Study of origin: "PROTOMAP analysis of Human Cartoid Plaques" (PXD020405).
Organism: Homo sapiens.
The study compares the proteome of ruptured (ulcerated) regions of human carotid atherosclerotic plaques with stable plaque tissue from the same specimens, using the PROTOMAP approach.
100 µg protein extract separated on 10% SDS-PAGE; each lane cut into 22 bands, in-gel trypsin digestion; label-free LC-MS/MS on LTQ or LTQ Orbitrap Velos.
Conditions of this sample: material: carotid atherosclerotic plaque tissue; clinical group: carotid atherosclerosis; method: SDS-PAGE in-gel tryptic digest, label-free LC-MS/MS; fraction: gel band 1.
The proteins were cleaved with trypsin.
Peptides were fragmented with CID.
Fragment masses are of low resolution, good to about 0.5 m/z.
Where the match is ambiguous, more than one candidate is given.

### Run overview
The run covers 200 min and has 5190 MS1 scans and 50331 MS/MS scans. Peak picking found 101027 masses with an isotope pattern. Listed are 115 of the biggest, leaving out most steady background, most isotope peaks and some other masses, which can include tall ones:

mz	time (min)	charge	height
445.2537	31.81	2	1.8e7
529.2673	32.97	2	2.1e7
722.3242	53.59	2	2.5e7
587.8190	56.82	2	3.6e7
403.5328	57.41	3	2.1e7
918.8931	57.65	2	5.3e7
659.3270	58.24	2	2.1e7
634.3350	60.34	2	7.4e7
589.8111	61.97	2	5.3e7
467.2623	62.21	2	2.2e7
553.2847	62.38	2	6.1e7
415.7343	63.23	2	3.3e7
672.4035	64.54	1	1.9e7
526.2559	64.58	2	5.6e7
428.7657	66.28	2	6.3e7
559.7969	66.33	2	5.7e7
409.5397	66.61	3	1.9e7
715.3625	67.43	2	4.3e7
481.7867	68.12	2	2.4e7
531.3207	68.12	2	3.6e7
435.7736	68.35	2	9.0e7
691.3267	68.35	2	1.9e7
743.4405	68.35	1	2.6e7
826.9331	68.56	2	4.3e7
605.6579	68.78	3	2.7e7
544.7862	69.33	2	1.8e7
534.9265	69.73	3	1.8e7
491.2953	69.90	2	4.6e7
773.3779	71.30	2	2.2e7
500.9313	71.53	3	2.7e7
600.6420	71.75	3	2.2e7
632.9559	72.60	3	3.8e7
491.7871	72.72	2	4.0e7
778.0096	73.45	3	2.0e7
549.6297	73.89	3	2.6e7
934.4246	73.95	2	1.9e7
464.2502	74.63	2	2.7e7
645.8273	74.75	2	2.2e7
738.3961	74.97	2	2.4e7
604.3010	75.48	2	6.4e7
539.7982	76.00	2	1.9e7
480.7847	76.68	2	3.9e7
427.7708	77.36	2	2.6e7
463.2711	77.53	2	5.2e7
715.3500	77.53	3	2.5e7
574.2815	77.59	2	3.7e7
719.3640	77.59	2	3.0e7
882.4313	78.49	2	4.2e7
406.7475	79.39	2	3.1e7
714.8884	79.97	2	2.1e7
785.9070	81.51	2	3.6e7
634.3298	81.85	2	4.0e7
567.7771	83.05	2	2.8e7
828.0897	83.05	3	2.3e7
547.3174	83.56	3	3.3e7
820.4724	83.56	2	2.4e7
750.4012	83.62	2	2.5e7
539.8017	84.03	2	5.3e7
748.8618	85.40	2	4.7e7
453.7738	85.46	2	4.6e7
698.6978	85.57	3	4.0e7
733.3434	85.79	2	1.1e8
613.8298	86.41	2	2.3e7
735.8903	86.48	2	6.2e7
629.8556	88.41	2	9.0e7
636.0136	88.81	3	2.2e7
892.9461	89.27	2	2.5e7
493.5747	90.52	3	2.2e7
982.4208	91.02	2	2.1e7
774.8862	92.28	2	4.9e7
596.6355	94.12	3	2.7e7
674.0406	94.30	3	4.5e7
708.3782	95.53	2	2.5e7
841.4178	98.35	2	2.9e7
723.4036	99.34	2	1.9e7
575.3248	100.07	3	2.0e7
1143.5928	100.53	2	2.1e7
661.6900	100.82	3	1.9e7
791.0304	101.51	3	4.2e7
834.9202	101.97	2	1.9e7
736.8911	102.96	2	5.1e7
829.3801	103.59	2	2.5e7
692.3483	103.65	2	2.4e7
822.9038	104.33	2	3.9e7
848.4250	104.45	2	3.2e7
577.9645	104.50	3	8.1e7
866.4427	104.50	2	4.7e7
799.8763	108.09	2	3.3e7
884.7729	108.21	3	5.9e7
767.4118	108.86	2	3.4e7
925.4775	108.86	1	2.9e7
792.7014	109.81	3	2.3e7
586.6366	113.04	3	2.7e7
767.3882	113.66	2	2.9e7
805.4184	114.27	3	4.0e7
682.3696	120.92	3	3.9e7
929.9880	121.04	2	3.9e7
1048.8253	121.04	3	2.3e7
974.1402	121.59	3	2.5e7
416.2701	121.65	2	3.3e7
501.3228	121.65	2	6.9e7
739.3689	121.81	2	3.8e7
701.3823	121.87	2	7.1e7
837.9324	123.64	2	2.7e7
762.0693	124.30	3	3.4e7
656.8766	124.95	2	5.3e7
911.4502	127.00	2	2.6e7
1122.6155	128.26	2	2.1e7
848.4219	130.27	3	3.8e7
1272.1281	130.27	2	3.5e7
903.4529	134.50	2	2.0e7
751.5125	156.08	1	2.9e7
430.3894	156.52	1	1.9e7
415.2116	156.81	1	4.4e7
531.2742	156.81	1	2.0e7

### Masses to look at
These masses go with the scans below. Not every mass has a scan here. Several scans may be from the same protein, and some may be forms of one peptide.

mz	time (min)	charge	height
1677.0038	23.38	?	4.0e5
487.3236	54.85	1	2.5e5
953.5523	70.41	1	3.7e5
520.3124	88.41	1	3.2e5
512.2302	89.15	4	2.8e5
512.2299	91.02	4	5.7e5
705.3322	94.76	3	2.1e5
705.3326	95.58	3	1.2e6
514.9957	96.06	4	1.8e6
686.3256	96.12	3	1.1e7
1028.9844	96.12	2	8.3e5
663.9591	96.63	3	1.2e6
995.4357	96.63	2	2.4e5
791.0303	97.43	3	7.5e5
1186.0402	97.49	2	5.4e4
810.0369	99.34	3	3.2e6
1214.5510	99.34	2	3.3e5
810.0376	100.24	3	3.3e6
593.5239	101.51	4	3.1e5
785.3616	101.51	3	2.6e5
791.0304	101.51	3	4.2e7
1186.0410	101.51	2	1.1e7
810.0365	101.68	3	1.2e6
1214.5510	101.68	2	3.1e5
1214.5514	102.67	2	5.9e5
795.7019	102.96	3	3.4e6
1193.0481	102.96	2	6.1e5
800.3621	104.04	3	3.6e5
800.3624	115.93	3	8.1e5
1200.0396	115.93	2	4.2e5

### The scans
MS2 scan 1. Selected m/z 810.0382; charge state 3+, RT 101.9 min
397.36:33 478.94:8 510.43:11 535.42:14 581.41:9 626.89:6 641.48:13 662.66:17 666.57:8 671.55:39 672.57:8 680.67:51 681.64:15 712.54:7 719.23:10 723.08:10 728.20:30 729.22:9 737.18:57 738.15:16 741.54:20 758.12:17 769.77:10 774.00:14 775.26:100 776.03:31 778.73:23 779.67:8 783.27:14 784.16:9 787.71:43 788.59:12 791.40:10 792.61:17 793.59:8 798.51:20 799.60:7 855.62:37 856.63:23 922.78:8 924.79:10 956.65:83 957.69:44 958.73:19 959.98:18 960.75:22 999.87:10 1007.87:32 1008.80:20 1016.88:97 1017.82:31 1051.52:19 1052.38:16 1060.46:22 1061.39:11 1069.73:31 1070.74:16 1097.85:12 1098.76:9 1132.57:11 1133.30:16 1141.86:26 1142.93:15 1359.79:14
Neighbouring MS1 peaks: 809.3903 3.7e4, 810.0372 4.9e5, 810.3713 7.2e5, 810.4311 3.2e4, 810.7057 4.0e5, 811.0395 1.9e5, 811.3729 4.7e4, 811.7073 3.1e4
Match: SFSTFD(+57.02)KDTDSAITNC(+57.02)ALSYK
How sure: outside chance
Other possibilities: SFSTFDKD(+57.02)TDSAITNC(+57.02)ALSYK, outside chance; SFSTFDKDTD(+57.02)SAITNC(+57.02)ALSYK, outside chance; (+57.02)-SFSTFDKDTDSAITNC(+57.02)ALSYK, outside chance
Positional isomers that this scan does not fully resolve.
Source protein: Tenascin (TNC, P24821), if the peptide is right
Annotation (top candidate):
  397.36 y3
  478.94 y8++
  510.43 y4
  581.41 y5
  680.67 b12++
  728.20 b13-H2O++
  737.18 b13++
  741.54 y6
  778.73 b14-H2O++
  787.71 b14++
  855.62 y7
  856.63 y7 13C
  924.79 b16++
  956.65 y8
  957.69 y8 13C
  959.98 b17++
  1016.88 b18++
  1060.46 b19++
  1069.73 y9
  1070.74 y9 13C
  1097.85 y19++
  1141.86 b20++
  1359.79 b12

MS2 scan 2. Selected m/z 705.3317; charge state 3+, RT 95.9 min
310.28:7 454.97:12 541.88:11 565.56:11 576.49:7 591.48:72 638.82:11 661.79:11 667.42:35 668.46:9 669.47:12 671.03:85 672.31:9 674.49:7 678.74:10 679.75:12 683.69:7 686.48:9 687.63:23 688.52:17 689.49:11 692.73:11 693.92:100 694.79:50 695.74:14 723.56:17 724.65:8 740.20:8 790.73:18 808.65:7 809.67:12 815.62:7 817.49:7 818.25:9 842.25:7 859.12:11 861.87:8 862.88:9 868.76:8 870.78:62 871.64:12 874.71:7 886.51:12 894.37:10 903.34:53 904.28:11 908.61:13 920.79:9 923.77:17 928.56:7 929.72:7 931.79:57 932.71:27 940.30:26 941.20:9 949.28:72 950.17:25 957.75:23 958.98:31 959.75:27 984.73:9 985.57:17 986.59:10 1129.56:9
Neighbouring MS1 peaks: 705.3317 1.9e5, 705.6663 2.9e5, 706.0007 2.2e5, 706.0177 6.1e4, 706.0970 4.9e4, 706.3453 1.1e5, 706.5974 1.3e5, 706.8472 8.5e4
Match: DH(+57.02)GETAFAVYDKFSVGDAK
How sure: outside chance
Other possibilities: D(+57.02)HGETAFAVYDKFSVGDAK, outside chance; DHGE(+57.02)TAFAVYDKFSVGDAK, outside chance; (+57.02)-DHGETAFAVYDKFSVGDAK, outside chance
Positional isomers that this scan does not fully resolve.
Source protein: Tenascin (TNC, P24821), if the peptide is right
Annotation (top candidate):
  310.28 b2
  565.56 y10++
  576.49 y6
  667.42 y18+++
  687.63 b12-H2O++
  723.56 y7
  724.65 y7 13C
  815.62 b7
  862.88 b15++
  874.71 y16++
  886.51 b8
  903.34 y17++
  949.28 b17++
  984.73 b18++
  985.57 b9
  986.59 b9 13C
  1129.56 y10

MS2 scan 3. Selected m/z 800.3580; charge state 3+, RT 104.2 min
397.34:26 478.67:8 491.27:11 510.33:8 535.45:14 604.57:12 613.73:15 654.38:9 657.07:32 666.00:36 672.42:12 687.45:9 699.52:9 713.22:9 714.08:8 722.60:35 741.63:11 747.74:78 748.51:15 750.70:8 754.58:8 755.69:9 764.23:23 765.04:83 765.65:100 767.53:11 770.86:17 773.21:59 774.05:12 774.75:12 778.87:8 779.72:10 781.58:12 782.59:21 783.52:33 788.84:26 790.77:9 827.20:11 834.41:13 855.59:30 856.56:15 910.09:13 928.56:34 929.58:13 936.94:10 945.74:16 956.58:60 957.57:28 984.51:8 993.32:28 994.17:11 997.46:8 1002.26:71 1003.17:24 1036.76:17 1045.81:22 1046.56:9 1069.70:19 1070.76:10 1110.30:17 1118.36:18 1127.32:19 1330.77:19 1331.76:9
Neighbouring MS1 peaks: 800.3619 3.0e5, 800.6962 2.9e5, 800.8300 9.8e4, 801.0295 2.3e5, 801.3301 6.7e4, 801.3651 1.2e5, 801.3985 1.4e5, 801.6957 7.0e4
Match: (+27.99)-SFSTFDKDTDSAITNC(+57.02)ALSYK
How sure: favoured
Source protein: Tenascin (TNC, P24821), if the peptide is right
Annotation:
  397.34 y3
  510.33 y4
  535.45 y9++
  657.07 b12-H2O++
  666.00 b12++
  722.60 y13++ or b13++
  741.63 y6
  773.21 b14++
  855.59 y7
  856.56 y7 13C
  910.09 b16++
  928.56 a8
  945.74 b17++
  956.58 y8 or b8
  993.32 b18-H2O++
  1002.26 b18++
  1036.76 b19-H2O++
  1045.81 b19++
  1069.70 y9
  1070.76 y9 13C
  1118.36 b20-H2O++
  1127.32 b20++
  1330.77 b12
  1331.76 b12 13C

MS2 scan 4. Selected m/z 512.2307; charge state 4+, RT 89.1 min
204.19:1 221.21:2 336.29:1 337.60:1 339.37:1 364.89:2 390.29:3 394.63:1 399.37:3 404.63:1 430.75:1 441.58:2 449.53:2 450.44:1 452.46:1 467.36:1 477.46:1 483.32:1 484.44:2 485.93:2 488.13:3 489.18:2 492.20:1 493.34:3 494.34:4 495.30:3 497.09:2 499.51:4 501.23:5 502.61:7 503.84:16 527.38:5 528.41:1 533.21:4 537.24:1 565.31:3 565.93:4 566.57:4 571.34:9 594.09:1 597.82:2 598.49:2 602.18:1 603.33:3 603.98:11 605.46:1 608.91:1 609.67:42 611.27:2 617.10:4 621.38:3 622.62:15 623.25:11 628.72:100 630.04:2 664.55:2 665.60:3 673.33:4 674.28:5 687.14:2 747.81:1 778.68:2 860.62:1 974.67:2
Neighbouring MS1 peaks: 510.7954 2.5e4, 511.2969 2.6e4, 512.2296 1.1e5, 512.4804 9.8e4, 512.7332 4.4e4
Match: not identified

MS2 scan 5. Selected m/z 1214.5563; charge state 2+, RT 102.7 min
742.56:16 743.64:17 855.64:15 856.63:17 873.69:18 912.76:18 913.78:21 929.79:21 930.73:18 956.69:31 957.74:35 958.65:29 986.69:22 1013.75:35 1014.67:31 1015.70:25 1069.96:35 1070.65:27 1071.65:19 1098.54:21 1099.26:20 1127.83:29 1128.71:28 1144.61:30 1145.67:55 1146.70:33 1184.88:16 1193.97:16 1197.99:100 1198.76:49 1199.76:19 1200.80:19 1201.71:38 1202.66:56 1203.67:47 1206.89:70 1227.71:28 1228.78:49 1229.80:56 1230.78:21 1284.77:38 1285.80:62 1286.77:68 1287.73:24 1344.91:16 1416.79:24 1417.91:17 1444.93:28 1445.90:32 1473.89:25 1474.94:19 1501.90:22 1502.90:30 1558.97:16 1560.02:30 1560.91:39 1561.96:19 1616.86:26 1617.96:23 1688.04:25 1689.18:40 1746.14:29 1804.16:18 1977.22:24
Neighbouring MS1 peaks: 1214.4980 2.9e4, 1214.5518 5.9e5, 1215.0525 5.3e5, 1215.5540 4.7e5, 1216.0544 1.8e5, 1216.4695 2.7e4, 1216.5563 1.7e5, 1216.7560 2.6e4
Match: SFSTFD(+57.02)KDTDSAITNC(+57.02)ALSYK
How sure: outside chance
Other possibilities: (+57.02)-SFSTFDKDTDSAITNC(+57.02)ALSYK, outside chance
Positional isomers that this scan does not fully resolve.
Source protein: Tenascin (TNC, P24821), if the peptide is right
Annotation (top candidate):
  742.56 b6
  855.64 y7
  956.69 y8
  1069.96 y9
  1201.71 b10
  1227.71 y11
  1558.97 y14
  1688.04 b15

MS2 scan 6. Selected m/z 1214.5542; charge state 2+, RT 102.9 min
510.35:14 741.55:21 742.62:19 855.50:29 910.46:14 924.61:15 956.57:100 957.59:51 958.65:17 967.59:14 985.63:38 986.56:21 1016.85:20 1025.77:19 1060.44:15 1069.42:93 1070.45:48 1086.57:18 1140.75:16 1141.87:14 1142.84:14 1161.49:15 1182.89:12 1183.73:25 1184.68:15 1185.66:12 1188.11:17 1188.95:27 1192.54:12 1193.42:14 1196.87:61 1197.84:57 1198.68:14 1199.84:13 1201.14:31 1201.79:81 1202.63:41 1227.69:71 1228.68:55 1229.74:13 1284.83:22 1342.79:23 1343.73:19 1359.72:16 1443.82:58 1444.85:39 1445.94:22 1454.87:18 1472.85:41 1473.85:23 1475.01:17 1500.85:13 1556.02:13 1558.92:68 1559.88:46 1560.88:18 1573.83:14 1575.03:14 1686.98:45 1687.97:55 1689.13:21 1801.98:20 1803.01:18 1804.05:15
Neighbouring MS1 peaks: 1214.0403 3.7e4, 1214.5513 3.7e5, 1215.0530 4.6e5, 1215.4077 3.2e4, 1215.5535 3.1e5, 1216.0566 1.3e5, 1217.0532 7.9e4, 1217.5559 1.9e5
Match: (+57.02)-SFSTFDKDTDSAITNC(+57.02)ALSYK
How sure: favoured
Other possibilities: SFSTFD(+57.02)KDTDSAITNC(+57.02)ALSYK, outside chance
Positional isomers that this scan does not fully resolve.
Source protein: Tenascin (TNC, P24821), if the peptide is right
Annotation (top candidate):
  510.35 y4
  741.55 y6
  855.50 y7
  924.61 b16++
  956.57 y8
  957.59 y8 13C
  967.59 b8-H2O
  985.63 b8
  986.56 b8 13C
  1016.85 b18++ or y18-H2O++
  1025.77 y18++
  1069.42 y19++ or y9
  1086.57 b9
  1140.75 y10
  1141.87 y10 13C
  1183.73 b10-H2O
  1184.68 b10-H2O 13C
  1201.79 b10
  1202.63 b10 13C
  1227.69 y11
  1228.68 y11 13C
  1342.79 y12
  1343.73 y12 13C
  1359.72 b12
  1443.82 y13
  1444.85 y13 13C
  1454.87 b13-H2O
  1472.85 b13
  1473.85 b13 13C
  1558.92 y14
  1559.88 y14 13C
  1573.83 b14
  1686.98 y15
  1687.97 b15
  1689.13 b15 13C
  1801.98 y16
  1803.01 y16 13C

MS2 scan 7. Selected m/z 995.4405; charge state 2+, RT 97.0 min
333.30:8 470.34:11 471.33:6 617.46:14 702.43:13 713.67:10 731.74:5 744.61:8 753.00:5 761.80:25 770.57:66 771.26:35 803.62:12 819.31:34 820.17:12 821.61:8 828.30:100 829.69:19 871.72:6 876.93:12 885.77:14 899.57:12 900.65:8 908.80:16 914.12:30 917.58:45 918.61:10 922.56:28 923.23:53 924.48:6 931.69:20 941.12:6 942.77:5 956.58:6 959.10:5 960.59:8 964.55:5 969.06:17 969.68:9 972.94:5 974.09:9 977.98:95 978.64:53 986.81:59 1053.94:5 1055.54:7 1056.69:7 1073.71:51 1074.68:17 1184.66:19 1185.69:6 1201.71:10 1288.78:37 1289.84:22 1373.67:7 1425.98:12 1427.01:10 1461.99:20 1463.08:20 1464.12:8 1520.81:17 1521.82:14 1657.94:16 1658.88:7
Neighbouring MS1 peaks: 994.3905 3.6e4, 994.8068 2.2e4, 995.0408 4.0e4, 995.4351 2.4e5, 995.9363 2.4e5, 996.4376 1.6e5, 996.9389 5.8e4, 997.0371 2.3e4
Match: YGDN(+0.98)NHSQGVNWFHWK
How sure: favoured
Other possibilities: YGDNN(+0.98)HSQGVNWFHWK, outside chance
Positional isomers that this scan does not fully resolve.
Source protein: Tenascin (TNC, P24821)
Annotation (top candidate):
  333.30 y2
  470.34 y3
  617.46 y4
  702.43 b6
  713.67 y11++
  770.57 y12++
  803.62 y5
  828.30 y13++
  829.69 b14++
  885.77 y14++
  899.57 y6-H2O or b8-H2O
  914.12 y15++
  917.58 y6
  918.61 y6 13C
  922.56 b15++
  956.58 b9-H2O
  986.81 p-H2O++
  1055.54 b10-H2O
  1073.71 y8
  1074.68 y8 13C
  1184.66 y9-NH3
  1185.69 y9-NH3 13C
  1201.71 y9
  1288.78 y10
  1289.84 y10 13C
  1373.67 b12
  1425.98 y11
  1427.01 y11 13C
  1520.81 b13
  1521.82 b13 13C
  1657.94 b14
  1658.88 b14 13C

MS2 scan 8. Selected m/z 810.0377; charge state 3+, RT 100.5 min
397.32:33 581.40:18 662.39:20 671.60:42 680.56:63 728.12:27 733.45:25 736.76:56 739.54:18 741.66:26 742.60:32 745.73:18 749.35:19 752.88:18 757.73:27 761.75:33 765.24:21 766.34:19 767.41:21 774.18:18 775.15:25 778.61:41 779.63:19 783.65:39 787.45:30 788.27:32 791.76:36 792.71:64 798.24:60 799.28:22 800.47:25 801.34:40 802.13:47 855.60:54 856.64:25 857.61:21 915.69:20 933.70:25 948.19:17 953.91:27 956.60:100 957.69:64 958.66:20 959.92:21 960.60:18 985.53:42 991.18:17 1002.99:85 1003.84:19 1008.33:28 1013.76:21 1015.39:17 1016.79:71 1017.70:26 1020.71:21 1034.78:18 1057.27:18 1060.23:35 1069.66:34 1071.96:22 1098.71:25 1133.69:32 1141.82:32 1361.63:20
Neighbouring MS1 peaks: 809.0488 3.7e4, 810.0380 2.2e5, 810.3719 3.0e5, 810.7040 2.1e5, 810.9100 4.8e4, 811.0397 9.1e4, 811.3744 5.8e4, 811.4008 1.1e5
Match: SFSTFD(+57.02)KDTDSAITNC(+57.02)ALSYK
How sure: outside chance
Other possibilities: (+57.02)-SFSTFDKDTDSAITNC(+57.02)ALSYK, outside chance; SFSTFDKD(+57.02)TDSAITNC(+57.02)ALSYK, outside chance
Positional isomers that this scan does not fully resolve.
Source protein: Tenascin (TNC, P24821), if the peptide is right
Annotation (top candidate):
  397.32 y3
  581.40 y5
  671.60 b12-H2O++ or y12++
  680.56 b12++
  728.12 b13-H2O++
  736.76 b13++
  778.61 b14-H2O++
  787.45 b14++
  855.60 y7
  856.64 y7 13C
  915.69 b16-H2O++
  956.60 y8
  957.69 y8 13C
  959.92 b17++
  985.53 b8
  1016.79 b18++
  1060.23 b19++
  1069.66 y9
  1141.82 b20++

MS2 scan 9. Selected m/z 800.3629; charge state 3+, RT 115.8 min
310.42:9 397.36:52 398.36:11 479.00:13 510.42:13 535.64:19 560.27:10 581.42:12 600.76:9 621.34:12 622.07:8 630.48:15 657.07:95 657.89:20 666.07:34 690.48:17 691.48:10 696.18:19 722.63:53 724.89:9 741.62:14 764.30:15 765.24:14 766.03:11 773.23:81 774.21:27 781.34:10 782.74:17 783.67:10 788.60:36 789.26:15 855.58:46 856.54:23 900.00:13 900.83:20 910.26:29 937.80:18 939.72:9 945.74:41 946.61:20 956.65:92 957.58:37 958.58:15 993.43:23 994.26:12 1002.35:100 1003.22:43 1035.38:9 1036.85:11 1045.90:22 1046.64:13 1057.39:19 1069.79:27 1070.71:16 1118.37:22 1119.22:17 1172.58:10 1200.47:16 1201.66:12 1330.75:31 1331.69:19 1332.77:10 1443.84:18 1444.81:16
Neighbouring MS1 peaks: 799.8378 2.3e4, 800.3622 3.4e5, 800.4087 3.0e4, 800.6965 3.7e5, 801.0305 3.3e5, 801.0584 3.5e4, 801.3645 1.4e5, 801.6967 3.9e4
Match: (+27.99)-SFSTFDKDTDSAITNC(+57.02)ALSYK
How sure: favoured
Other possibilities: SFSTFDK(+27.99)DTDSAITNC(+57.02)ALSYK, outside chance
Positional isomers that this scan does not fully resolve.
Source protein: Tenascin (TNC, P24821), if the peptide is right
Annotation (top candidate):
  310.42 y2
  397.36 y3
  398.36 y3 13C
  479.00 b8++ or y8++
  510.42 y4
  535.64 y9++
  581.42 y5
  630.48 b11++
  657.07 b12-H2O++
  666.07 b12++
  722.63 y13++ or b13++
  741.62 y6
  773.23 b14++
  855.58 y7
  856.54 y7 13C
  910.26 b16++
  945.74 b17++
  956.65 y8
  957.58 y8 13C
  1002.35 b18++
  1036.85 b19-H2O++
  1045.90 b19++
  1069.79 y9
  1070.71 y9 13C
  1118.37 b20-H2O++
  1172.58 b10
  1330.75 b12
  1331.69 b12 13C
  1443.84 y13 or b13

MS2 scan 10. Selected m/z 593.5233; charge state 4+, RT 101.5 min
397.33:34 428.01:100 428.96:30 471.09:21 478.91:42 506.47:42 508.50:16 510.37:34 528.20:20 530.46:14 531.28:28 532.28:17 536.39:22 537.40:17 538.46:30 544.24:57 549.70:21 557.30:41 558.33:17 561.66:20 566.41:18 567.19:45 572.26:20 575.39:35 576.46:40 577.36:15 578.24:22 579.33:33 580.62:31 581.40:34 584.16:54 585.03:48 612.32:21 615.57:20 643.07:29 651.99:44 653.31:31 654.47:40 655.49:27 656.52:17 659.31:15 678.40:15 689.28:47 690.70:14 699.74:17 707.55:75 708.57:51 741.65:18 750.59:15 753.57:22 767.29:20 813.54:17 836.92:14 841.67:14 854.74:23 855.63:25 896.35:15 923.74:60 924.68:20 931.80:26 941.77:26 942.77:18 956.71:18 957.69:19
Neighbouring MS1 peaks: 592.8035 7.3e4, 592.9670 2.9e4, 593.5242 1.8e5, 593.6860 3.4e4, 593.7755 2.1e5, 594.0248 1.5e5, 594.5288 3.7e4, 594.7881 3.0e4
Match: SFSTFDKDTDSAITNC(+57.02)ALSYK
How sure: probable
Source protein: Tenascin (TNC, P24821)
Annotation:
  397.33 y3
  510.37 y4
  581.40 y5
  651.99 b12++
  813.54 b7
  855.63 y7
  931.80 b17++

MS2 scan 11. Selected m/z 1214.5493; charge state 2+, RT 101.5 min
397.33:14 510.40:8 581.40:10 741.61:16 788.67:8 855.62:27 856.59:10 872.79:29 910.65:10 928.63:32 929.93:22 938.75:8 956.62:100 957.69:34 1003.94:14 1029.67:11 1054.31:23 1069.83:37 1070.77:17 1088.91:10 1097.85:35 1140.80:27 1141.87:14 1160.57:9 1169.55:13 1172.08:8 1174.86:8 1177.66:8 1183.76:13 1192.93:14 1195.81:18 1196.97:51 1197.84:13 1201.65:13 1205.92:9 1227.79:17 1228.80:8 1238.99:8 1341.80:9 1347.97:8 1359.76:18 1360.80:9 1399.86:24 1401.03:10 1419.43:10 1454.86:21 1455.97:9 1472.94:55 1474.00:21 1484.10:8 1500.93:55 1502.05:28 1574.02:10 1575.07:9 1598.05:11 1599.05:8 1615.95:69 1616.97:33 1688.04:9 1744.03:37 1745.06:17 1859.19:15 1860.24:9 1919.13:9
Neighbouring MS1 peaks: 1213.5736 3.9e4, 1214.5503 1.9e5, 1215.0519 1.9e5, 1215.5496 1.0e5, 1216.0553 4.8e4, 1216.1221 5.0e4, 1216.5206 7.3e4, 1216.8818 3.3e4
Against scan 10, the neutral mass is about 57.02 Da heavier. Recurring here: scan 10's y3, y4, y5 and y7.
Match: SFSTFDKDTD(+57.02)SAITNC(+57.02)ALSYK
How sure: probable
Source protein: Tenascin (TNC, P24821)
Annotation:
  397.33 y3
  510.40 y4
  581.40 y5
  741.61 y6
  855.62 y7
  856.59 y7 13C
  872.79 y15++
  910.65 b8-H2O
  928.63 b8
  956.62 y8
  957.69 y8 13C
  1003.94 y17++
  1029.67 b9
  1054.31 y18++
  1069.83 y9
  1070.77 y9 13C
  1097.85 y19++
  1140.80 y10
  1141.87 y10 13C
  1183.76 b10-H2O
  1201.65 b10
  1205.92 p-H2O++
  1227.79 y11
  1228.80 y11 13C
  1341.80 b12-H2O
  1359.76 b12
  1360.80 b12 13C
  1399.86 y12
  1401.03 y12 13C
  1454.86 b13-H2O
  1455.97 b13-H2O 13C
  1472.94 b13
  1474.00 b13 13C
  1500.93 y13
  1502.05 y13 13C
  1574.02 b14
  1575.07 b14 13C
  1615.95 y14
  1616.97 y14 13C
  1688.04 b15
  1744.03 y15
  1745.06 y15 13C
  1859.19 y16
  1860.24 y16 13C
  1919.13 b17

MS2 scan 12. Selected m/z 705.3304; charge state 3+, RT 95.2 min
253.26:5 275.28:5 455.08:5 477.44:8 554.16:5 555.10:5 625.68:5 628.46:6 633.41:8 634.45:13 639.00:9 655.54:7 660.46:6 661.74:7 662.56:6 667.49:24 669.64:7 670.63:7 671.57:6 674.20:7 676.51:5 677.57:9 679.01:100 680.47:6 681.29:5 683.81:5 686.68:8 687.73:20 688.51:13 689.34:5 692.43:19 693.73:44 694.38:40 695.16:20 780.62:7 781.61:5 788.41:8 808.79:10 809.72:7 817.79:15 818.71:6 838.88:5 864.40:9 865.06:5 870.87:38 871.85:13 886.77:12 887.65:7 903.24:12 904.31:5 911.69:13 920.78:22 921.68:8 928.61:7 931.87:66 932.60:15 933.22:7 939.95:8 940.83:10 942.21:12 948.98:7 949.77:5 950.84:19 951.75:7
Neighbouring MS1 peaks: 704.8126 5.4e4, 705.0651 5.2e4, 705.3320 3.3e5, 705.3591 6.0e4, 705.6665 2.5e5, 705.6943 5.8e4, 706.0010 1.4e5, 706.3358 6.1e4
Match: DHGETAFAVYDKFSVGD(+57.02)AK
How sure: outside chance
Source protein: Tenascin (TNC, P24821), if the peptide is right
Annotation:
  253.26 b2
  633.41 y6
  634.45 y11-H2O++
  679.01 y12++
  903.24 y16++
  928.61 b9
  931.87 y17++
  939.95 b17-H2O++
  948.98 b17++

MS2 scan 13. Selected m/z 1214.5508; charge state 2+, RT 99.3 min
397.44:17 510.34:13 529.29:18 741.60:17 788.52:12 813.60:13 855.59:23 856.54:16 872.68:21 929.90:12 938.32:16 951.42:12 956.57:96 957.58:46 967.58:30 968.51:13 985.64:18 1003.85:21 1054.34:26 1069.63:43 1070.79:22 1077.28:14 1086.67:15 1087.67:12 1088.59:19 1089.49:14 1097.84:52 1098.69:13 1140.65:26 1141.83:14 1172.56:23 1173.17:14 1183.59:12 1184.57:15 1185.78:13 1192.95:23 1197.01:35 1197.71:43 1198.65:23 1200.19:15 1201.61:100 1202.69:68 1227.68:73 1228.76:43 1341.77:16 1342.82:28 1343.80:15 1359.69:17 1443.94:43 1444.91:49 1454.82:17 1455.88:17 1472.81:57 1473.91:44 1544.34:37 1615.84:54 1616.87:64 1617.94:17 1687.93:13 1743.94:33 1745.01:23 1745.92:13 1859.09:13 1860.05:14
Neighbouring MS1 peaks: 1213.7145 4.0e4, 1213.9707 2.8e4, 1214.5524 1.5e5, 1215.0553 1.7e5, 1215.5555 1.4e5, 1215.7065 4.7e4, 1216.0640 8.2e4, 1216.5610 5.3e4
Same precursor as scan 11, but 2 min earlier. A modification may sit on another residue here, which would move the fragments between the two sites. The peaks in common include scan 11's y11, y14, y15, y15++, y16, y17++, y18++ and y19++.
Match: SFSTFDKD(+57.02)TDSAITNC(+57.02)ALSYK
How sure: probable
Source protein: Tenascin (TNC, P24821)
Annotation:
  397.44 y3
  510.34 y4
  741.60 y6
  813.60 b7
  855.59 y7
  856.54 y7 13C
  872.68 y15++
  956.57 y8
  957.58 y8 13C
  967.58 b8-H2O
  985.64 b8
  1003.85 y17++
  1054.34 y18++
  1069.63 y9
  1070.79 y9 13C
  1086.67 b9
  1087.67 b9 13C
  1088.59 y19-H2O++
  1097.84 y19++
  1140.65 y10
  1141.83 y10 13C
  1183.59 b10-H2O
  1184.57 b10-NH3
  1201.61 b10
  1202.69 b10 13C
  1227.68 y11
  1228.76 y11 13C
  1342.82 y12
  1343.80 y12 13C
  1359.69 b12
  1443.94 y13
  1454.82 b13-H2O
  1472.81 b13
  1473.91 b13 13C
  1615.84 y14
  1616.87 y14 13C
  1687.93 b15
  1743.94 y15
  1745.01 y15 13C
  1859.09 y16
  1860.05 y16 13C

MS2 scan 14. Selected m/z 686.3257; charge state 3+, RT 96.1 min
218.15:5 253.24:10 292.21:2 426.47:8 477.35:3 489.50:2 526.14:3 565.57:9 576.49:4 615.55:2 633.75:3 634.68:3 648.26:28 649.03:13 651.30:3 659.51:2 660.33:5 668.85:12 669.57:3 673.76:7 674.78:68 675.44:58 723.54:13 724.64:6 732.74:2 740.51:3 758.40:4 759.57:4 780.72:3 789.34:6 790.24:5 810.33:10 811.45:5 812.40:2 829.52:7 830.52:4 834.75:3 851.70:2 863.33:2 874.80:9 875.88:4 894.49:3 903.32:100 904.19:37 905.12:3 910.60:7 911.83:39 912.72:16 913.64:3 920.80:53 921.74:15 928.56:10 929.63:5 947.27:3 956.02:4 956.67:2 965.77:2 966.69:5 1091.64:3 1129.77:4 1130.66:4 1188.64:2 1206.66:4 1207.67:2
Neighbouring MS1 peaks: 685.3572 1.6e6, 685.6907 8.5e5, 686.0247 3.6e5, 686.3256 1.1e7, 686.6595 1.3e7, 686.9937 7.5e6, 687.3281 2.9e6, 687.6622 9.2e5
Match: DHGETAFAVYDKFSVGDAK
How sure: secure
Source protein: Tenascin (TNC, P24821)
Annotation:
  253.24 b2
  292.21 b3-H2O
  489.50 y5
  565.57 y10++
  576.49 y6
  648.26 y18+++
  723.54 y7
  724.64 y7 13C
  740.51 b7-H2O
  758.40 b7
  810.33 y15++
  829.52 b8
  830.52 b8 13C
  851.70 y8
  874.80 y16++
  903.32 y17++
  911.83 b17-H2O++
  920.80 b17++
  928.56 b9
  929.63 b9 13C
  956.02 b18++
  966.69 y9
  1091.64 b10
  1129.77 y10
  1188.64 b11-H2O
  1206.66 b11
  1207.67 b11 13C

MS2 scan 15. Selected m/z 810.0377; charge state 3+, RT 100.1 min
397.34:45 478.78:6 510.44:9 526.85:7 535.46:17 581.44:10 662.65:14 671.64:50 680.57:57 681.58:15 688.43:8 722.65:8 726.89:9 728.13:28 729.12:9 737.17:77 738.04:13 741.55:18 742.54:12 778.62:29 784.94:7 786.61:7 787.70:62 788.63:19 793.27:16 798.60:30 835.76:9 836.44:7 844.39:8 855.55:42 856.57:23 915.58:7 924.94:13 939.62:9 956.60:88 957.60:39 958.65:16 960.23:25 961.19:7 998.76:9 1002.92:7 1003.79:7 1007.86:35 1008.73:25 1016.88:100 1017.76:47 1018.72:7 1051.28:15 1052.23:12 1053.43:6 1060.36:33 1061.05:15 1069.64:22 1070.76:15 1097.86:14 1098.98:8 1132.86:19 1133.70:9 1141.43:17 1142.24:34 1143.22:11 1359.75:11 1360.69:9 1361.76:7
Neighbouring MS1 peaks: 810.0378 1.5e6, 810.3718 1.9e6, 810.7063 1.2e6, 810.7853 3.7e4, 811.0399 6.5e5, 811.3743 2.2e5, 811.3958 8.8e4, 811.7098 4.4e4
Match: SFSTFD(+57.02)KDTDSAITNC(+57.02)ALSYK
How sure: outside chance
Other possibilities: SFSTFDKD(+57.02)TDSAITNC(+57.02)ALSYK, outside chance; SFSTFDKDTD(+57.02)SAITNC(+57.02)ALSYK, outside chance; (+57.02)-SFSTFDKDTDSAITNC(+57.02)ALSYK, outside chance
Positional isomers that this scan does not fully resolve.
Source protein: Tenascin (TNC, P24821), if the peptide is right
Annotation (top candidate):
  397.34 y3
  478.78 y8++
  510.44 y4
  581.44 y5
  671.64 b12-H2O++ or y12++
  680.57 b12++
  722.65 y13++
  728.13 b13-H2O++
  737.17 b13++
  741.55 y6
  778.62 b14-H2O++
  787.70 b14++
  844.39 b15++ or y15++
  855.55 y7
  856.57 y7 13C
  915.58 b16-H2O++
  939.62 y8-NH3
  956.60 y8
  957.60 y8 13C
  960.23 b17++
  1003.79 y17++
  1016.88 b18++
  1051.28 b19-H2O++
  1060.36 b19++
  1069.64 y9
  1070.76 y9 13C
  1097.86 y19++
  1132.86 b20-H2O++
  1359.75 b12
  1360.69 b12 13C

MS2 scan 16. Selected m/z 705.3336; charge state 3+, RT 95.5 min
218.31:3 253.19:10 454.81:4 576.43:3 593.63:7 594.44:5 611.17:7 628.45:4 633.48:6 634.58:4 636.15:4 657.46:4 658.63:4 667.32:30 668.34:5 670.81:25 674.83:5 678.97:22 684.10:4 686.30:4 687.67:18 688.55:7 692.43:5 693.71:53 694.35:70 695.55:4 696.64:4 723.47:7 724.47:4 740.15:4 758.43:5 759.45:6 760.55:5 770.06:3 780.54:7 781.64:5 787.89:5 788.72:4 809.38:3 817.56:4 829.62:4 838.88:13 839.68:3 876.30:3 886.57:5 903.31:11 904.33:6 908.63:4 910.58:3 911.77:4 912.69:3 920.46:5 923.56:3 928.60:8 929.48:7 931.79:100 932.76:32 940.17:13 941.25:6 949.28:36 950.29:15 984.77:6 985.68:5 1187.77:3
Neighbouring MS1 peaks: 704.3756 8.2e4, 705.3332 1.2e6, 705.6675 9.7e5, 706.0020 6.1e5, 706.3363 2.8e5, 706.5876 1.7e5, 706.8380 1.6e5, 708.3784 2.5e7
Match: DHGETAFAVYDKFSVGD(+57.02)AK
How sure: uncertain
Other possibilities: DHGETAFAVYDK(+57.02)FSVGDAK, outside chance; DHGETAFAVYD(+57.02)KFSVGDAK, outside chance
Positional isomers that this scan does not fully resolve.
Source protein: Tenascin (TNC, P24821), if the peptide is right
Annotation (top candidate):
  218.31 y2
  253.19 b2
  633.48 y6
  667.32 y18+++
  678.97 y12++
  758.43 b7
  780.54 y7
  838.88 y15++
  903.31 y16++
  908.63 y8
  928.60 b9
  931.79 y17++
  940.17 b17-H2O++
  949.28 b17++

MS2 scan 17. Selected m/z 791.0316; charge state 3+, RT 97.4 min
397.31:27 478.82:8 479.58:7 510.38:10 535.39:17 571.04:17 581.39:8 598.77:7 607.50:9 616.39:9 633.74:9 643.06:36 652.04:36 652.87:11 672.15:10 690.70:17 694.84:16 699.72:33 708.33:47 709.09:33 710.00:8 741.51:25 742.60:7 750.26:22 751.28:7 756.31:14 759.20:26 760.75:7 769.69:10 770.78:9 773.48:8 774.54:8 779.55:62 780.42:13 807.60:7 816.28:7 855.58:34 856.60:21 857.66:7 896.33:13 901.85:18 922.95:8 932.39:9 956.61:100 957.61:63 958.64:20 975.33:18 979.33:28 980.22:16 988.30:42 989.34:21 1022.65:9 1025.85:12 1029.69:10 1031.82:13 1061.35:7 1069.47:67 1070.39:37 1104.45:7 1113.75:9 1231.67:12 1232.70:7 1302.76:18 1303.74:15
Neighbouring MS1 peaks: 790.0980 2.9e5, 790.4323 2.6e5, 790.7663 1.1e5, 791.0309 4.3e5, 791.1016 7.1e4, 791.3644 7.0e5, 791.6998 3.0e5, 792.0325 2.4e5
The same neutral mass as scan 10, in a different charge state, but 4 min earlier. Recurring here: that scan's b12++, y3, y4, y5 and y7.
Match: SFSTFDKDTDSAITNC(+57.02)ALSYK
How sure: secure
Source protein: Tenascin (TNC, P24821)
Annotation:
  397.31 y3
  478.82 y8++
  510.38 y4
  535.39 y9++
  571.04 y10++
  581.39 y5
  607.50 b11-H2O++
  616.39 b11++
  643.06 b12-H2O++
  652.04 b12++
  672.15 y12++
  708.33 b13++
  741.51 y6
  742.60 y6 13C
  759.20 b14++
  816.28 b15++
  855.58 y7
  856.60 y7 13C
  896.33 b16++
  901.85 y16++
  956.61 y8
  957.61 y8 13C
  975.33 y17++
  988.30 b18++
  1022.65 b19-H2O++
  1025.85 y18++
  1029.69 b9
  1031.82 b19++
  1069.47 y19++ or y9
  1231.67 b11
  1232.70 b11 13C
  1302.76 b12
  1303.74 b12 13C

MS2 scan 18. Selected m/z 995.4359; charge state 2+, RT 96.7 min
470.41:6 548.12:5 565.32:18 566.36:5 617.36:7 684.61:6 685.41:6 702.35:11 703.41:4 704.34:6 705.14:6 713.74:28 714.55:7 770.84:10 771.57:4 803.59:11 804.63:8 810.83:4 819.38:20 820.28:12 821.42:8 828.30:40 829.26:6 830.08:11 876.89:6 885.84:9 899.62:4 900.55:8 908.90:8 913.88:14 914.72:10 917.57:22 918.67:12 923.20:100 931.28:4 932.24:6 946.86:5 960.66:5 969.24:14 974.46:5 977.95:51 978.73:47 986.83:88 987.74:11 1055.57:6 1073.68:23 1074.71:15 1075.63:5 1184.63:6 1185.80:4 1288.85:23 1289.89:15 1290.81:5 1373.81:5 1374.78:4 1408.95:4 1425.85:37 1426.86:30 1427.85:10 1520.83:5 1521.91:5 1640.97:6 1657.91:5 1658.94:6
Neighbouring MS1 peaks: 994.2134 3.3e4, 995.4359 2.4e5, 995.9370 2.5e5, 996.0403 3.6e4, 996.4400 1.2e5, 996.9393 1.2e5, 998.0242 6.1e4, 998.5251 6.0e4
Match: YGDNN(+0.98)HSQGVNWFHWK
How sure: probable
Other possibilities: YGDN(+0.98)NHSQGVNWFHWK, outside chance
Positional isomers that this scan does not fully resolve.
Source protein: Tenascin (TNC, P24821)
Annotation (top candidate):
  470.41 y3
  565.32 b5
  566.36 b5 13C
  617.36 y4
  702.35 b6
  703.41 b6 13C
  713.74 y11++
  803.59 y5
  828.30 y13++
  885.84 y14++
  900.55 y6-NH3 or b8-NH3
  917.57 y6
  918.67 y6 13C
  974.46 b9
  986.83 p-H2O++
  1055.57 b10-H2O
  1073.68 y8
  1074.71 y8 13C
  1184.63 y9-NH3
  1185.80 y9-NH3 13C
  1288.85 y10
  1289.89 y10 13C
  1373.81 b12
  1374.78 b12 13C
  1425.85 y11
  1426.86 y11 13C
  1520.83 b13
  1521.91 b13 13C
  1657.91 b14
  1658.94 b14 13C

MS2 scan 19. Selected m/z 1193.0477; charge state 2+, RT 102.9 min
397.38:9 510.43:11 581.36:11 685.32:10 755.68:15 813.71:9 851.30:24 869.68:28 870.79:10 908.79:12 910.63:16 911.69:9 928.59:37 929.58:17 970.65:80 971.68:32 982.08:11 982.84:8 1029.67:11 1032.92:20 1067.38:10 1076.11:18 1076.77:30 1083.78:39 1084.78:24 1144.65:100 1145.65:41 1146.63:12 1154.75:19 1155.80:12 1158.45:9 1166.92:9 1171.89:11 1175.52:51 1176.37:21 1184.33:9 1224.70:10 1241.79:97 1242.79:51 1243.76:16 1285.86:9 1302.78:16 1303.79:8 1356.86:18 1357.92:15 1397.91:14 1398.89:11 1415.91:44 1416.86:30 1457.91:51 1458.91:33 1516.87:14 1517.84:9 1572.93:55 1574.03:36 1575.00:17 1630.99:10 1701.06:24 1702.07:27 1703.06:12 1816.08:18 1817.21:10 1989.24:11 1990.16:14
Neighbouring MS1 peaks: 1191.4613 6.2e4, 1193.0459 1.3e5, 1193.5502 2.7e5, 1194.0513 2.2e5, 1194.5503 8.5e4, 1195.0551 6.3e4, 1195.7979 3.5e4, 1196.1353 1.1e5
Compared with scan 17, this peptide measures about 14.01 Da heavier. Shared peaks include scan 17's b9, b12, y3 and y4. Moved by the same mass, divided by the ion's charge: that scan's y6 to 755.68, y7 to 869.68, y8 to 970.65, y16++ to 908.79, y17++ to 982.08.
Match: SFSTFDKDTDSAITNC(+71.04)ALSYK
How sure: probable
Source protein: Tenascin (TNC, P24821)
Annotation:
  397.38 y3
  510.43 y4
  755.68 y6
  813.71 b7
  851.30 y15++
  869.68 y7
  870.79 y7 13C
  908.79 y16++
  910.63 b8-H2O
  911.69 b8-H2O 13C
  928.59 b8
  929.58 b8 13C
  970.65 y8
  971.68 y8 13C
  982.08 y17++
  1029.67 b9
  1032.92 y18++
  1067.38 y19-H2O++
  1076.11 y19++
  1083.78 y9
  1084.78 y9 13C
  1144.65 b10
  1145.65 b10 13C
  1154.75 y10
  1155.80 y10 13C
  1184.33 p-H2O++
  1224.70 y11-NH3
  1241.79 y11
  1242.79 y11 13C
  1302.78 b12
  1303.79 b12 13C
  1356.86 y12
  1357.92 y12 13C
  1397.91 b13-H2O
  1398.89 b13-H2O 13C
  1415.91 b13
  1416.86 b13 13C
  1457.91 y13
  1458.91 y13 13C
  1516.87 b14
  1517.84 b14 13C
  1572.93 y14
  1574.03 y14 13C
  1630.99 b15
  1701.06 y15
  1702.07 y15 13C
  1816.08 y16
  1817.21 y16 13C

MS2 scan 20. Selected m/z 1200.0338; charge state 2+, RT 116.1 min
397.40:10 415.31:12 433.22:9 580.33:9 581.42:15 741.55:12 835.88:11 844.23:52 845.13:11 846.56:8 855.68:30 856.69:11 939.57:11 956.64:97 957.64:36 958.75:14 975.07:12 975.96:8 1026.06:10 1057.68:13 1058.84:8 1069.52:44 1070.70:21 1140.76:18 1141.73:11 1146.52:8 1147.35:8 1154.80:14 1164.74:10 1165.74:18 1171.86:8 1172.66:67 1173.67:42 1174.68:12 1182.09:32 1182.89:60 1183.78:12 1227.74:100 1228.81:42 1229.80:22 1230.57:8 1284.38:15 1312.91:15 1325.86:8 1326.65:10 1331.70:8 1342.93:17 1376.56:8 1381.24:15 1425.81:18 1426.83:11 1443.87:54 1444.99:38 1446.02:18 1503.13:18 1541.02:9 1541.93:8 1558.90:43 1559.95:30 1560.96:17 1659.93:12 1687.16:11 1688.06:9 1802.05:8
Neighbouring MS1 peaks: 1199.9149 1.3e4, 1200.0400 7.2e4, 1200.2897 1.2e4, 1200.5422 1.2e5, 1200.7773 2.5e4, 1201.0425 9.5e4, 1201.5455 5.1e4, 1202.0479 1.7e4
Relative to scan 17, the neutral mass is about 27.98 Da heavier. Shared peaks include scan 17's y3, y5, y6, y7, y8 and y17++. Moved by the same mass: scan 17's b9 to 1057.68.
Match: (+27.99)-SFSTFDKDTDSAITNC(+57.02)ALSYK
How sure: probable
Source protein: Tenascin (TNC, P24821)
Annotation:
  397.40 y3
  433.22 b4-H2O
  580.33 b5-H2O
  581.42 y5
  741.55 y6
  844.23 y15++
  855.68 y7
  856.69 y7 13C
  939.57 b8-NH3 or y8-NH3
  956.64 y8
  957.64 y8 13C
  975.07 y17++
  1057.68 b9
  1058.84 b9 13C
  1140.76 y10
  1141.73 y10 13C
  1172.66 b10
  1173.67 b10 13C
  1227.74 y11
  1228.81 y11 13C
  1325.86 y12-NH3
  1342.93 y12
  1425.81 b13-H2O or y13-H2O
  1443.87 y13
  1444.99 y13 13C
  1558.90 y14
  1559.95 y14 13C
  1802.05 y16

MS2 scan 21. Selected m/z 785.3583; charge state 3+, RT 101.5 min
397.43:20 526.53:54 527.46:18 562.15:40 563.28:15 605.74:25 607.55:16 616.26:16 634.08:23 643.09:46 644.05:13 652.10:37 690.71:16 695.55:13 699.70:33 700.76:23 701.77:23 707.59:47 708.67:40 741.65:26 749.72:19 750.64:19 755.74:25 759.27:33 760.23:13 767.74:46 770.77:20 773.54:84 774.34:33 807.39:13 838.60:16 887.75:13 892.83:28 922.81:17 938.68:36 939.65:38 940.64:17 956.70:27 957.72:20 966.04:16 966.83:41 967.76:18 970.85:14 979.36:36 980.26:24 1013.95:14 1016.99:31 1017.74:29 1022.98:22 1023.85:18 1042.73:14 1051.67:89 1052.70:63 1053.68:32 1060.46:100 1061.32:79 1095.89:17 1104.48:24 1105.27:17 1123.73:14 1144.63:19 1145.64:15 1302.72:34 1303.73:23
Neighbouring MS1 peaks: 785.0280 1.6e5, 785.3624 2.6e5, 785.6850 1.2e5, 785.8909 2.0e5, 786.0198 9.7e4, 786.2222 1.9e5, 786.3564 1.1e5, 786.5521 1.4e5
Against scan 10, the neutral mass is about 17.01 Da lighter. Recurring here: scan 10's b12++ and y3. Shifted by that mass: that scan's y7 to 838.60.
Match: SFSTFDKDTDSAITN(-17.03)C(+57.02)ALSYK
How sure: probable
Source protein: Tenascin (TNC, P24821)
Annotation:
  397.43 y3
  607.55 b11-H2O++
  616.26 b11++
  643.09 b12-H2O++
  652.10 b12++
  699.70 b13-H2O++
  707.59 y19+++
  741.65 y6
  759.27 b14++
  807.39 b15++
  838.60 y7
  887.75 b16++
  939.65 y8
  940.64 y8 13C
  966.83 y17++
  979.36 b18++
  1016.99 y18++
  1022.98 b19++
  1060.46 y19++
  1104.48 b20++
  1123.73 y10
  1144.63 b10
  1145.64 b10 13C
  1302.72 b12
  1303.73 b12 13C

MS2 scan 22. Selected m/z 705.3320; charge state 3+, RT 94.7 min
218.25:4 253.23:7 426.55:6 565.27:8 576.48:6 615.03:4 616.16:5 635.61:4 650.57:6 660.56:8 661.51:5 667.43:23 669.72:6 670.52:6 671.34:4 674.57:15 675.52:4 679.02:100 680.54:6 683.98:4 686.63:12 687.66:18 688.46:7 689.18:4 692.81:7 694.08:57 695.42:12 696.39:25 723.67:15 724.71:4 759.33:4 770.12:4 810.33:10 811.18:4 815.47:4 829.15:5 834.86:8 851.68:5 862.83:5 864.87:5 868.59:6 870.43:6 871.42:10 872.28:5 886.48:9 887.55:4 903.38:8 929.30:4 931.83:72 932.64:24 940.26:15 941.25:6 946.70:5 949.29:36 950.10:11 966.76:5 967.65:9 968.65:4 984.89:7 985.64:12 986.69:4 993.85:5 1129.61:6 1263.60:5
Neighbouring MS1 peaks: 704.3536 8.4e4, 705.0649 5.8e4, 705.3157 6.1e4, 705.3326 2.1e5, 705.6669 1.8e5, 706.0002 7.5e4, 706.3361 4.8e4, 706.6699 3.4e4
Compared with scan 14, the neutral mass is about 57.02 Da heavier. The peaks in common include that scan's b2, y6, y7, y8, y9, y10 and y15++. Shifted by that mass, divided by the ion's charge: scan 14's b7 to 815.47, b8 to 886.48, b9 to 985.64, b11 to 1263.60, b17++ to 949.29.
Match: DHGE(+57.02)TAFAVYDKFSVGDAK
How sure: favoured
Source protein: Tenascin (TNC, P24821), if the peptide is right
Annotation:
  218.25 y2
  253.23 b2
  426.55 y8++
  576.48 y6
  615.03 y11++
  667.43 y18+++
  687.66 b12-H2O++
  696.39 b12++
  723.67 y7
  724.71 y7 13C
  770.12 b13++
  810.33 y15++
  815.47 b7
  851.68 y8
  868.59 b8-H2O
  886.48 b8
  887.55 b8 13C
  903.38 y16++
  931.83 y17++
  940.26 b17-H2O++
  949.29 b17++
  966.76 y9
  967.65 b9-H2O
  968.65 b9-H2O 13C
  984.89 b18++
  985.64 b9
  986.69 b9 13C
  1129.61 y10
  1263.60 b11

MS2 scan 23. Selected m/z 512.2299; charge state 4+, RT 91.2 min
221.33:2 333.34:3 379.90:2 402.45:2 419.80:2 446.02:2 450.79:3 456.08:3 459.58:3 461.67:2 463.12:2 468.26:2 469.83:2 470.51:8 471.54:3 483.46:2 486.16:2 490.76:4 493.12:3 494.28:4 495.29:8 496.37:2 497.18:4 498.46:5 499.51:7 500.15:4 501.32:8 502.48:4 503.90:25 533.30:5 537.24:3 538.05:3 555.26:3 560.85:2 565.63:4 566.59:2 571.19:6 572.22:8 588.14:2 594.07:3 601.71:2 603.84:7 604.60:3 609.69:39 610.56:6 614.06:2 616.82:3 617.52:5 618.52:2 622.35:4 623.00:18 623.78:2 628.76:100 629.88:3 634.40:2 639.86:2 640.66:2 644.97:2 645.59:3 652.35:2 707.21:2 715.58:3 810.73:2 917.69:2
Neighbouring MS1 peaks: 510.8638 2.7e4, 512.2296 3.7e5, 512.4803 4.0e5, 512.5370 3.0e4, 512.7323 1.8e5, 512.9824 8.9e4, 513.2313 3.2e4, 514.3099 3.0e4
Match: YGD(+57.02)NNHSQGVNWFHWK
How sure: outside chance
Other possibilities: YGDNNH(+57.02)SQGVNWFHWK, outside chance; (+57.02)-YGDNNHSQGVNWFHWK, outside chance
Positional isomers that this scan does not fully resolve.
Source protein: Tenascin (TNC, P24821), if the peptide is right
Annotation (top candidate):
  333.34 y2
  609.69 y14+++
  628.76 y15+++
  644.97 y10++

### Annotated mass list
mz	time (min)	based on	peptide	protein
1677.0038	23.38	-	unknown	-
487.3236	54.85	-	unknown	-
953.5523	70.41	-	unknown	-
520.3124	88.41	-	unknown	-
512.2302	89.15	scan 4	unknown	-
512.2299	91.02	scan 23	YGD(+57.02)NNHSQGVNWFHWK (only a guess)	TNC, if the peptide is right
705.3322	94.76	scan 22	DHGE(+57.02)TAFAVYDKFSVGDAK (uncertain)	TNC, if the peptide is right
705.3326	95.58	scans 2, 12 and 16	DHGETAFAVYDKFSVGD(+57.02)AK (only a guess)	TNC, if the peptide is right
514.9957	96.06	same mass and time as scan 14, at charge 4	DHGETAFAVYDKFSVGDAK	TNC
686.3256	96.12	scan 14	DHGETAFAVYDKFSVGDAK	TNC
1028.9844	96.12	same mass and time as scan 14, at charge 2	DHGETAFAVYDKFSVGDAK	TNC
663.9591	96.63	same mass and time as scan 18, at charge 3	YGDNN(+0.98)HSQGVNWFHWK (site uncertain)	TNC
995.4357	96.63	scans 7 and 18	YGDNN(+0.98)HSQGVNWFHWK (site uncertain)	TNC
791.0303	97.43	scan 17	SFSTFDKDTDSAITNC(+57.02)ALSYK	TNC
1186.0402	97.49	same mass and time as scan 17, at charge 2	SFSTFDKDTDSAITNC(+57.02)ALSYK	TNC
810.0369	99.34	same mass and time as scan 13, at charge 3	SFSTFDKD(+57.02)TDSAITNC(+57.02)ALSYK	TNC
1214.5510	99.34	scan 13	SFSTFDKD(+57.02)TDSAITNC(+57.02)ALSYK	TNC
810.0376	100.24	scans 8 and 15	SFSTFD(+57.02)KDTDSAITNC(+57.02)ALSYK (only a guess)	TNC, if the peptide is right
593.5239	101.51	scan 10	SFSTFDKDTDSAITNC(+57.02)ALSYK	TNC
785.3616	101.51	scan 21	SFSTFDKDTDSAITN(-17.03)C(+57.02)ALSYK	TNC
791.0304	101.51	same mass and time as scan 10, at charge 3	SFSTFDKDTDSAITNC(+57.02)ALSYK	TNC
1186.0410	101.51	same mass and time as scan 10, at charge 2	SFSTFDKDTDSAITNC(+57.02)ALSYK	TNC
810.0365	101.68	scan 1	SFSTFD(+57.02)KDTDSAITNC(+57.02)ALSYK (only a guess)	TNC, if the peptide is right
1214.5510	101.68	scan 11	SFSTFDKDTD(+57.02)SAITNC(+57.02)ALSYK	TNC
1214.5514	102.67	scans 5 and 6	(+57.02)-SFSTFDKDTDSAITNC(+57.02)ALSYK (uncertain)	TNC, if the peptide is right
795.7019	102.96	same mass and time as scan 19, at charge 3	SFSTFDKDTDSAITNC(+71.04)ALSYK	TNC
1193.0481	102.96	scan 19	SFSTFDKDTDSAITNC(+71.04)ALSYK	TNC
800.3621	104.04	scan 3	(+27.99)-SFSTFDKDTDSAITNC(+57.02)ALSYK (uncertain)	TNC, if the peptide is right
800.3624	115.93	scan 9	(+27.99)-SFSTFDKDTDSAITNC(+57.02)ALSYK (uncertain)	TNC, if the peptide is right
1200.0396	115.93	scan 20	(+27.99)-SFSTFDKDTDSAITNC(+57.02)ALSYK	TNC

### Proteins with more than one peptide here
- Scans 7, 10, 11, 13, 14, 17, 18, 19, 20 and 21: 3 peptides of Tenascin (TNC, P24821). These scans cover residues 2078-2096, 2121-2141 and 2158-2173 of its 2201 residues. Scans 1, 2, 3, 5, 6, 8, 9, 12, 15, 16, 22 and 23 may belong here too.